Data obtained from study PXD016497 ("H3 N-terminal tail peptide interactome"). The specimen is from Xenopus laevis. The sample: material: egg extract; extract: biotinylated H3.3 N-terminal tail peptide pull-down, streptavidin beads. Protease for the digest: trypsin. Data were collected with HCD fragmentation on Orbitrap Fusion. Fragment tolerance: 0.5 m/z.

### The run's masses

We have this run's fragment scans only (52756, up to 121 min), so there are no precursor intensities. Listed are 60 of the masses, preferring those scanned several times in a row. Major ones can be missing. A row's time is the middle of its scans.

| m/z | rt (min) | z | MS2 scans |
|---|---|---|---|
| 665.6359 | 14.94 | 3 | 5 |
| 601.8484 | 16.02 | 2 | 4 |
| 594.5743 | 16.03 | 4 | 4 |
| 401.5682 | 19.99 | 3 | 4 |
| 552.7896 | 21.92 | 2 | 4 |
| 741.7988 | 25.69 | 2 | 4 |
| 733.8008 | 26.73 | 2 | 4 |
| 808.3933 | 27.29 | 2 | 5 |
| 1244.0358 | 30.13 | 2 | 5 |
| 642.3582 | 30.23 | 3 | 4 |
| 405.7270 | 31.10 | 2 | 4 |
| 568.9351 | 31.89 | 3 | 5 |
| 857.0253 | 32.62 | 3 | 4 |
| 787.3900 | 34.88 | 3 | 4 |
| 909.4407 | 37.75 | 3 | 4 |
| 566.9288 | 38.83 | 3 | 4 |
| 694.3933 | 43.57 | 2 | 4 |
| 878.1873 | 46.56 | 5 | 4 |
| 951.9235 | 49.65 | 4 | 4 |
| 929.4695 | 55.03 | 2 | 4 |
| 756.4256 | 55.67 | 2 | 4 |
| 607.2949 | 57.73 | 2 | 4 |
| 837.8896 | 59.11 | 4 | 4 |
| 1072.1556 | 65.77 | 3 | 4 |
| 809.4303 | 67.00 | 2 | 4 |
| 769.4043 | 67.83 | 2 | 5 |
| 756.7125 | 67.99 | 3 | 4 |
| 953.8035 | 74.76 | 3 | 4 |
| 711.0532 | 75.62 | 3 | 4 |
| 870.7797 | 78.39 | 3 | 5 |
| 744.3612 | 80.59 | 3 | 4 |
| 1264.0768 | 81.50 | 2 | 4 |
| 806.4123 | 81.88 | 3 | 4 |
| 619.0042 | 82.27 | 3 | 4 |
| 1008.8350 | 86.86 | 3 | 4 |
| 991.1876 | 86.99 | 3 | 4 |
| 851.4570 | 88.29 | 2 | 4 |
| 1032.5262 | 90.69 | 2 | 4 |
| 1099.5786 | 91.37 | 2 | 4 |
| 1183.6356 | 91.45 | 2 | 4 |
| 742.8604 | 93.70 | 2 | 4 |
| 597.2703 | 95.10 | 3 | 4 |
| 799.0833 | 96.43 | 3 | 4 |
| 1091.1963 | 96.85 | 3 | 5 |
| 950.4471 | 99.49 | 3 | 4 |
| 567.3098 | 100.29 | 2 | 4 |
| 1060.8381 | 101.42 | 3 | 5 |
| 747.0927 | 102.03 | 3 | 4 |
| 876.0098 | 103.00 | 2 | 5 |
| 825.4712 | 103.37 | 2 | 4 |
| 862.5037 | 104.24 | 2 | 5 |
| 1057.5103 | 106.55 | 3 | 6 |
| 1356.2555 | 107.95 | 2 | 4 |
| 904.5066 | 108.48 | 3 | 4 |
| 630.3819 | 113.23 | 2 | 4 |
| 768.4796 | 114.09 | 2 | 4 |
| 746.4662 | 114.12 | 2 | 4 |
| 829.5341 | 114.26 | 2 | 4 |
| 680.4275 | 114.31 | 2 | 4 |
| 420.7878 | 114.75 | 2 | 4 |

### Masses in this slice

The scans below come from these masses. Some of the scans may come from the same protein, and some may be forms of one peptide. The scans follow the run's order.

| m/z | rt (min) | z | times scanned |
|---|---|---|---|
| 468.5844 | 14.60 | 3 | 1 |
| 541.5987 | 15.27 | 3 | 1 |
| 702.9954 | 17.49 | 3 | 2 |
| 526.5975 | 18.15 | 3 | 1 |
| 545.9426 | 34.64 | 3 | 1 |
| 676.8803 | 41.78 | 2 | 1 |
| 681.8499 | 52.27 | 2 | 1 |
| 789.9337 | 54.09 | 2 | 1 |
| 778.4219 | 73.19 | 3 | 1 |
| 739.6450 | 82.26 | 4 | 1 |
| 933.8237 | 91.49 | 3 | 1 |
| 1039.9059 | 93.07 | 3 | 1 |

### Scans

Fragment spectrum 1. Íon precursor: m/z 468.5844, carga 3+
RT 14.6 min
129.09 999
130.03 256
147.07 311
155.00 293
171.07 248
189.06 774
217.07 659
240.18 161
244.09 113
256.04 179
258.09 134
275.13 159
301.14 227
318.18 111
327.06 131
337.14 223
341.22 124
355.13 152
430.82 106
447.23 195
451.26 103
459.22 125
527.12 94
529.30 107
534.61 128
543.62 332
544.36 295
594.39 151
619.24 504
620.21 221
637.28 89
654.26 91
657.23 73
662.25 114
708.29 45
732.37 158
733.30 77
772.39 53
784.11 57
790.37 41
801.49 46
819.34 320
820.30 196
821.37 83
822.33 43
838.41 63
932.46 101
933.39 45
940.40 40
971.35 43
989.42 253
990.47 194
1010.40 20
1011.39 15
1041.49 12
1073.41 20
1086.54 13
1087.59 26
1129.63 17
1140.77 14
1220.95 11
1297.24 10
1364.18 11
Ranking: {"SETPGLSIGDTAKK": 0.99}
From: High mobility group protein B2 (XELAEV_18005411mg, A0A974DX93)
Peak labels:
y1-18	129.09
a2	189.06
b2	217.07
y6	619.24
y11(2+)	543.62
y8	819.34
y1	147.07
y10	989.42
b7(2+)	337.14
y6 13C	620.21
y8 13C	820.30
y4	447.23
y10 13C	990.47
y2	275.13
y7	732.37
y12(2+)	594.39
y2-17	258.09
b3	318.18
y9	932.46
b7-18	654.26
y7 13C	733.30
y8-18	801.49
y9 13C	933.39
y11	1086.54

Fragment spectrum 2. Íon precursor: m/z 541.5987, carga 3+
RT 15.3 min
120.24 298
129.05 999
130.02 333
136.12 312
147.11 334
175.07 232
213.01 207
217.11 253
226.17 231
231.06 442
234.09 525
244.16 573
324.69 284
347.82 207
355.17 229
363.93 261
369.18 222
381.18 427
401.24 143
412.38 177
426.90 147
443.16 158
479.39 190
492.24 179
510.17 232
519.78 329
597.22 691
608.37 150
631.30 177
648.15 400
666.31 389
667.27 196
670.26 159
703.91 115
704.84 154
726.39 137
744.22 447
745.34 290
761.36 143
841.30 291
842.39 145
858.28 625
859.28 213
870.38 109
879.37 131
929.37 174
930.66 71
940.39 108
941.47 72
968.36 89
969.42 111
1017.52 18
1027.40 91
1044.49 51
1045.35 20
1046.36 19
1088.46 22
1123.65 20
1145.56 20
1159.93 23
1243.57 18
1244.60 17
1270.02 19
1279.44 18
Ranking: {"KHPDTSVNFSEFSK": 0.99}
From: High mobility group protein B2 (XELAEV_18005411mg, A0A974DX93)
Peak labels:
y1-18	129.05
y5	597.22
y7	858.28
y2	234.09
y6	744.22
y3	381.18
b6	666.31
y1	147.11
y7-17	841.30
y2-17	217.11
y4	510.17
y7 13C	859.28
b6 13C	667.27
y8(2+)	479.39
y12-18(2+)	670.26
y7-17 13C	842.39
y6-18	726.39
b8	879.37
y8-17	940.39
y9-17	1027.40
y8-17 13C	941.47
y9	1044.49
y9 13C	1045.35
y10	1145.56

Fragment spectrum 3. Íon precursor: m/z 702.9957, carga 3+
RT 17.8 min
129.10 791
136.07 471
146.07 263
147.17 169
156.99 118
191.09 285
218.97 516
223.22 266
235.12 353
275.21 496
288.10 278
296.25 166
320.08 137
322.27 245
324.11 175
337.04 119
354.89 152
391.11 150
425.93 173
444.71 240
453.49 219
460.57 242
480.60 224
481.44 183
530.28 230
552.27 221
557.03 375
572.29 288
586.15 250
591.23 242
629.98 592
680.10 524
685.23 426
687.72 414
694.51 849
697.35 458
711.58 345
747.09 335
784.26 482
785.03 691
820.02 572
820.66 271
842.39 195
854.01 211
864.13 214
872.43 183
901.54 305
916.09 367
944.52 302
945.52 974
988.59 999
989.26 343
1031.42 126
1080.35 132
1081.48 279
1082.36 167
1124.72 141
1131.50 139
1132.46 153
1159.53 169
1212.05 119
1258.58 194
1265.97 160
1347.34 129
Ranking: {"MSSYAYFVQTCREEHKK": 0.90}
From: High mobility group protein B2 (XELAEV_18005411mg, A0A974DX93)
Peak labels:
y16(2+)	988.59
y1-18	129.10
y13(2+)	820.02
b2	218.97
y2	275.21
y12(2+) or b13(2+)	784.26
imm(Y)	136.07
precursor-18(3+)	697.35
b6-18	685.23
y14(2+)	901.54
a2	191.09
b3-18	288.10
b9-18(2+)	530.28

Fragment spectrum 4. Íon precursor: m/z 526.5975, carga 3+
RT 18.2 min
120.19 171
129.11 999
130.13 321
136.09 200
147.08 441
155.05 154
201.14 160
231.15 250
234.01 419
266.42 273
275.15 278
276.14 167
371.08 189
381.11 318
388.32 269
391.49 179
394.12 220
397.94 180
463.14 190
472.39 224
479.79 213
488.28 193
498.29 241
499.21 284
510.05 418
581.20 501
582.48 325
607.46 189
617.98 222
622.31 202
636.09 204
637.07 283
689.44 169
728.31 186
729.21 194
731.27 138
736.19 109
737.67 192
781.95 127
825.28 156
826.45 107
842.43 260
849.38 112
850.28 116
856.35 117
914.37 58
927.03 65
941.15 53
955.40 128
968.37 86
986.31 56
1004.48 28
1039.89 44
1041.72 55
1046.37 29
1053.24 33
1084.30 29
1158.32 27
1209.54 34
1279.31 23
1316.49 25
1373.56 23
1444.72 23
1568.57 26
Ranking: {"KHPDASVNFAEFSK isolated at M+1": 0.99}
From: a variant or close relative of High mobility group protein B2 (XELAEV_18005411mg, A0A974DX93)
Peak labels:
y1-18	129.11
y5	581.20
y1	147.08
y2	234.01
y4	510.05
y3	381.11
b9(2+)	499.21
b5(2+)	275.15
y7	842.43
b6	636.09
y6	728.31
imm(F)	120.19
y7-17	825.28
b8	849.38
y7-17 13C	826.45
y8	941.15

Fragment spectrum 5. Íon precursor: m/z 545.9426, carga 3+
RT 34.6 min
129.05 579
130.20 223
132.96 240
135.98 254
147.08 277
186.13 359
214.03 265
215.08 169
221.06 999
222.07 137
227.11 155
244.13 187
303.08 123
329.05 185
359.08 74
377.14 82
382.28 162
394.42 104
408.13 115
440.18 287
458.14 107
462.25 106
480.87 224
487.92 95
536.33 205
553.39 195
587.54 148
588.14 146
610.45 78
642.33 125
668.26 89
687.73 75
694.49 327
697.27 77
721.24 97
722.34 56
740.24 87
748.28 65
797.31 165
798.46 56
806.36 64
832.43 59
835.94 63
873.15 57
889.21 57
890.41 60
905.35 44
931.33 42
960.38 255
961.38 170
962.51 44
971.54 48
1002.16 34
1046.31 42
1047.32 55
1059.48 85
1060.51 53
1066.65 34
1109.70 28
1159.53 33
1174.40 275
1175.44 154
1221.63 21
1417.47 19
Ranking: {"TFNVDVYEDIHRK": 0.99}
From: COP9 signalosome complex subunit 1 (csn1, Q6NRT5)
Peak labels:
a2	221.06
y1-18	129.05
y11(2+)	694.49
y3	440.18
y1	147.08
y9	1174.40
y7	960.38
imm(Y)	135.98
y7(2+)	480.87
y4-17	536.33
y4	553.39
y7 13C	961.38
y6	797.31
y9 13C	1175.44
y9(2+)	587.54
y2	303.08
b4	462.25
y5	668.26
y8	1059.48
y6 13C	798.46
y8 13C	1060.51

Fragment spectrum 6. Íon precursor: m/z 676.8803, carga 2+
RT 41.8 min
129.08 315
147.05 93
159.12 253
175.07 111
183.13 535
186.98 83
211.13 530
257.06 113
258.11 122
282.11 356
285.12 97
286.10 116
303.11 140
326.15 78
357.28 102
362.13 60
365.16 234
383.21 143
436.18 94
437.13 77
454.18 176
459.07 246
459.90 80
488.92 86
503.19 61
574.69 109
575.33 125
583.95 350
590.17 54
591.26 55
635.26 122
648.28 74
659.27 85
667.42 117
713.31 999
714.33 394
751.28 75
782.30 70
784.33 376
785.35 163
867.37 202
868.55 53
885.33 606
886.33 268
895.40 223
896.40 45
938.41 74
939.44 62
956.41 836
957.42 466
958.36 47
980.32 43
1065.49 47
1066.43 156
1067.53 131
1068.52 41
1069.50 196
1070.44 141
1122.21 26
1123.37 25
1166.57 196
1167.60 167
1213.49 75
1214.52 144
Ranking: {"SVPLATAPIAEQR": 0.99}
From: Coatomer subunit gamma (XELAEV_18024004mg, A0A974HPU5)
Peak labels:
y6	713.31
y9	956.41
y8	885.33
y9 13C	957.42
y6 13C	714.33
y7	784.33
y11(2+)	583.95
y8 13C	886.33
a2	159.12
y8-18	867.37
y10	1069.50
y11	1166.57
y11 13C	1167.60
y7 13C	785.35
y10 13C	1070.44
y2	303.11
y2-17	286.10
y1	175.07
y11-18(2+)	574.69
y6(2+)	357.28
y2-18	285.12
b2	186.98
y9-18	938.41
y4	503.19
y8-18 13C	868.55

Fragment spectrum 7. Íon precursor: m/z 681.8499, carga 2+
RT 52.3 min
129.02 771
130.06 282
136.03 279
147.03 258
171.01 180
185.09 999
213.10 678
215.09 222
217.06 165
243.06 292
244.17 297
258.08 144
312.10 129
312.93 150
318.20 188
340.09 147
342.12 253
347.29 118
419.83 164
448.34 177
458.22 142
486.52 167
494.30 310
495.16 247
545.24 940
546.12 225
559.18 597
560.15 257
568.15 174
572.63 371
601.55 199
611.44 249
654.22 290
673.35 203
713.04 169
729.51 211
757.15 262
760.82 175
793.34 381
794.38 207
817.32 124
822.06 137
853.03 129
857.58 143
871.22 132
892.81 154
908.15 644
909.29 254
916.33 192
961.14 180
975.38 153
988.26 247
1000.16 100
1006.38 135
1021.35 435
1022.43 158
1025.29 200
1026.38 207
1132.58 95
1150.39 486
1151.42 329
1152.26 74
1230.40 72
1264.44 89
Ranking: {"VLELDANNFEAK": 0.99}
From: RNA polymerase II-associated protein 3 (rpap3, Q6NU95)
Peak labels:
a2	185.09
y1-18	129.02
b2	213.10
y8	908.15
y10	1150.39
y9	1021.35
y7	793.34
y10 13C	1151.42
y4	494.30
y1	147.03
y8 13C	909.29
b3	342.12
y7 13C	794.38
y9 13C	1022.43
y3	347.29

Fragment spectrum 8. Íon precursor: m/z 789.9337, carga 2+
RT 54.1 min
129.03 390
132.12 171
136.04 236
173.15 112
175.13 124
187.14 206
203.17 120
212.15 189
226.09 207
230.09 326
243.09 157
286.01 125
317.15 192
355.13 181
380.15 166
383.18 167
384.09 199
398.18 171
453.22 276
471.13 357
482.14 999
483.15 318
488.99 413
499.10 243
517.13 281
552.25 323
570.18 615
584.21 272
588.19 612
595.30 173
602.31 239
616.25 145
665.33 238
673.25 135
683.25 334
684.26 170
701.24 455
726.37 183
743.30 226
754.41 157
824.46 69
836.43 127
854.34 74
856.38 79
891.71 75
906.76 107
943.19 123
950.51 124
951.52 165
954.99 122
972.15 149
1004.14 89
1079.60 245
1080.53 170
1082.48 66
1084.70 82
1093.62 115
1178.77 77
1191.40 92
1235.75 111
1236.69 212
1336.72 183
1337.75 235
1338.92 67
Ranking: {"NQTGVENQILPPIR": 0.99}
From: RNA polymerase II-associated protein 3 (rpap3, Q6NU95)
Peak labels:
y4	482.14
y4 13C	483.15
y9	1079.60
b7	743.30
b2-17	226.09
b4-17	384.09
b7-17	726.37
y12	1336.72
y5	595.30
b4-18	383.18
b2	243.09
y7	836.43
y1	175.13
y8	950.51
y11	1235.75
y10	1178.77
b8-17	854.34

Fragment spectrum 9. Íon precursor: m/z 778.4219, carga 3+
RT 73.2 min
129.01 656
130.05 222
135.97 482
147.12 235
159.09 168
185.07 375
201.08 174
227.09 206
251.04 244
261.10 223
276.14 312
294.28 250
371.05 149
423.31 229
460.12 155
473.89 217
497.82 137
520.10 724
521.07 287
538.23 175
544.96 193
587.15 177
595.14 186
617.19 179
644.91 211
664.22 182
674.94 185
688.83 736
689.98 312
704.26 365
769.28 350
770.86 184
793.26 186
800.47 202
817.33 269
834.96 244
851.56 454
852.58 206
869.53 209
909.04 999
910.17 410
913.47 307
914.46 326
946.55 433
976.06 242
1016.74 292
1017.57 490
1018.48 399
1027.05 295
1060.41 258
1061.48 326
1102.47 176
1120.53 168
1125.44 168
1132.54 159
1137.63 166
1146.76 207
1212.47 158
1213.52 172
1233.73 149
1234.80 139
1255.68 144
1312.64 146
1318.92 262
Ranking: {"VISSRQEIFQEQLAAIPEFK": 0.99}
From: Coatomer subunit gamma (XELAEV_18024004mg, A0A974HPU5)
Peak labels:
y4	520.10
y1-18	129.01
y17(2+)	1017.57
a2	185.07
y6	704.26
y18(2+)	1061.48
y2-18	276.14
b8	913.47
y4 13C	521.07
b9	1060.41
y2	294.28
y1	147.12
y3	423.31
b7	800.47
b10(2+)	595.14
b13-18(2+)	770.86

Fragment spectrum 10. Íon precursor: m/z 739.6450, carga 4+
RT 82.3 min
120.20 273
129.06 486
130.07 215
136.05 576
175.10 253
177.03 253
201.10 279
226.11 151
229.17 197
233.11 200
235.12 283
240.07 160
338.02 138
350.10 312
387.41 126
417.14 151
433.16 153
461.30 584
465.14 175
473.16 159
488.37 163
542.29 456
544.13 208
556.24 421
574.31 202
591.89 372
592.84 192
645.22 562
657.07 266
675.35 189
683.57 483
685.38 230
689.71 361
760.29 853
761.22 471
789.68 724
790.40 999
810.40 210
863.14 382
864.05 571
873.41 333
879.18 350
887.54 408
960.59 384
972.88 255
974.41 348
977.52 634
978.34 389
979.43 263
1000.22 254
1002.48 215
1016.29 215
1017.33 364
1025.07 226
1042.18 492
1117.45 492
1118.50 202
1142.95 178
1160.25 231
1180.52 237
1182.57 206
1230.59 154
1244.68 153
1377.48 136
Ranking: {"ELFRVAEEHAPSIVFIDEIDAIGTKR": 0.99}
From: 26S proteasome regulatory subunit 4 (XELAEV_18039531mg, A0A974C7R6)
Peak labels:
b14(2+)	790.40
y7	760.29
b17(2+)	977.52
y4	461.30
b5 or y6	645.22
y10	1117.45
b18(2+)	1042.18
y7 13C	761.22
b9(2+) or y5-18	556.24
y16(2+)	887.54
b15(2+)	863.14
b10(2+) or y16(3+)	591.89
b8	974.41
y8	873.41
y1	175.10
y9	1002.48
b21-18(2+) or b10	1182.57
y10 13C	1118.50
y5	574.31
y11	1230.59
y12	1377.48

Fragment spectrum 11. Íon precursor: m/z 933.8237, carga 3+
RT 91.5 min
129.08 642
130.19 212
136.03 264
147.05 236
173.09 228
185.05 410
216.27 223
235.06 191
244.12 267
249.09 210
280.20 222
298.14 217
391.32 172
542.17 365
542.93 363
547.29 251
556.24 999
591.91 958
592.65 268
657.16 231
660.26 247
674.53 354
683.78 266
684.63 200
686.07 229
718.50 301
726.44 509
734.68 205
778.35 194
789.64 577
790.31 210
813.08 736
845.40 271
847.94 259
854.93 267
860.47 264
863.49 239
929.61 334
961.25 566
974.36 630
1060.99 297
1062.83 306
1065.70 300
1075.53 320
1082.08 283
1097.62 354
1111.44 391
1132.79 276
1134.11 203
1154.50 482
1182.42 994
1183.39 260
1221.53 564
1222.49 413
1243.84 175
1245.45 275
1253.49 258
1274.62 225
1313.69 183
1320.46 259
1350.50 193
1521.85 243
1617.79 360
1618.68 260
Relative to scan 10, the neutral mass is about 156.10 Da lighter. Shared peaks include scan 10's b8 and b15(2+). Moved by the same mass: scan 10's y10 to 961.25 (y9 here), y12 to 1221.53 (y11 here).
Ranking: {"ELFRVAEEHAPSIVFIDEIDAIGTK": 0.90}
From: 26S proteasome regulatory subunit 4 (XELAEV_18039531mg, A0A974C7R6)
Peak labels:
b9(2+)	556.24
b10	1182.42
b10(2+)	591.91
y1-18	129.08
b8	974.36
b14(2+)	789.64
y9	961.25
y11	1221.53
a10	1154.50
y11 13C	1222.49
b9	1111.44
y15	1617.79
b7 or y16(2+)	845.40
b15-17(2+) or b15-18(2+)	854.93
b12(2+)	683.78
b10 13C	1183.39
y15 13C	1618.68
y12	1320.46
b15(2+)	863.49
y1	147.05

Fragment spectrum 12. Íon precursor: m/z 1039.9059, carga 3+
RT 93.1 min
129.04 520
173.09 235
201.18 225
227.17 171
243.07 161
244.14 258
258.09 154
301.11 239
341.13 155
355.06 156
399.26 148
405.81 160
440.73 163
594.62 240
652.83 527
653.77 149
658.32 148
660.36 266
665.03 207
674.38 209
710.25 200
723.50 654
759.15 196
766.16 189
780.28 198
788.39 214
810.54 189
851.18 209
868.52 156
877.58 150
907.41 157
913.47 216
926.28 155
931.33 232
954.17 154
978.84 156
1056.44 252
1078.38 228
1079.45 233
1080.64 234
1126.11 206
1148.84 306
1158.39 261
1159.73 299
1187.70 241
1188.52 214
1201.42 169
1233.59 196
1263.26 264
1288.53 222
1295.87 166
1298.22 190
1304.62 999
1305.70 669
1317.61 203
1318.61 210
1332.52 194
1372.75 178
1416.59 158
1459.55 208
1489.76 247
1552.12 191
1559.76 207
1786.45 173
Against scan 9, this peptide measures about 784.45 Da heavier. Shifted by that mass: scan 9's y1 to 931.33 (y8 here), y2 to 1078.38 (y9 here), y4 to 1304.62 (y11 here).
Ranking: {"VISSRQEIFQEQLAAIPEFKELGPLFK": 0.99}
From: Coatomer subunit gamma (XELAEV_18024004mg, A0A974HPU5)
Peak labels:
y11	1304.62
y11 13C	1305.70
b12(2+)	723.50
y11(2+)	652.83
y1-18	129.04
b20-18(2+)	1148.84
y20(2+)	1159.73
b20(2+)	1158.39
y8	931.33
y9	1078.38
y22(2+)	1288.53
b8 or y8-18	913.47
b11 13C	1318.61
b15(2+)	851.18
y6	674.38
y14	1559.76
b11	1317.61
y14(2+) or b13(2+)	780.28
b16(2+)	907.41

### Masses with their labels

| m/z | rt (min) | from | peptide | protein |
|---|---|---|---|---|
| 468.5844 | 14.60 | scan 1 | SETPGLSIGDTAKK | High mobility group protein B2 (A0A974DX93) |
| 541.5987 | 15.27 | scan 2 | KHPDTSVNFSEFSK | High mobility group protein B2 (A0A974DX93) |
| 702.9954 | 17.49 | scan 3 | MSSYAYFVQTCREEHKK | High mobility group protein B2 (A0A974DX93) |
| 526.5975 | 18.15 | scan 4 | KHPDASVNFAEFSK isolated at M+1 | a variant or close relative of High mobility group protein B2 (A0A974DX93) |
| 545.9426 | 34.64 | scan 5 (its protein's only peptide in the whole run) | TFNVDVYEDIHRK | csn1 (rests on one peptide) |
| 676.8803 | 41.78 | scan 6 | SVPLATAPIAEQR | Coatomer subunit gamma (A0A974HPU5) |
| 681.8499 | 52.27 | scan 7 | VLELDANNFEAK | rpap3 |
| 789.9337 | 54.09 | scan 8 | NQTGVENQILPPIR | rpap3 |
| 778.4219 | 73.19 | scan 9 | VISSRQEIFQEQLAAIPEFK | Coatomer subunit gamma (A0A974HPU5) |
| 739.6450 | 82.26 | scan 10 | ELFRVAEEHAPSIVFIDEIDAIGTKR | 26S proteasome regulatory subunit 4 (A0A974C7R6) |
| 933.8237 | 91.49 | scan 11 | ELFRVAEEHAPSIVFIDEIDAIGTK | 26S proteasome regulatory subunit 4 (A0A974C7R6) |
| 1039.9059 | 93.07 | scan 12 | VISSRQEIFQEQLAAIPEFKELGPLFK | Coatomer subunit gamma (A0A974HPU5) |

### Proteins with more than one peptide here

- Scans 1, 2, 3 and 4: 4 peptides of High mobility group protein B2 (XELAEV_18005411mg, A0A974DX93) or of its close relatives.
- Scans 6, 9 and 12: 3 peptides of Coatomer subunit gamma (XELAEV_18024004mg, A0A974HPU5). These scans cover residues 578-590 and 605-631 of its 874 residues.
- Scans 7 and 8: 2 peptides of RNA polymerase II-associated protein 3 (rpap3, Q6NU95). These scans cover residues 44-57 and 226-237 of its 660 residues.
- Scans 10 and 11: 2 peptides of 26S proteasome regulatory subunit 4 (XELAEV_18039531mg, A0A974C7R6). These scans cover residues 269-294 of its 440 residues.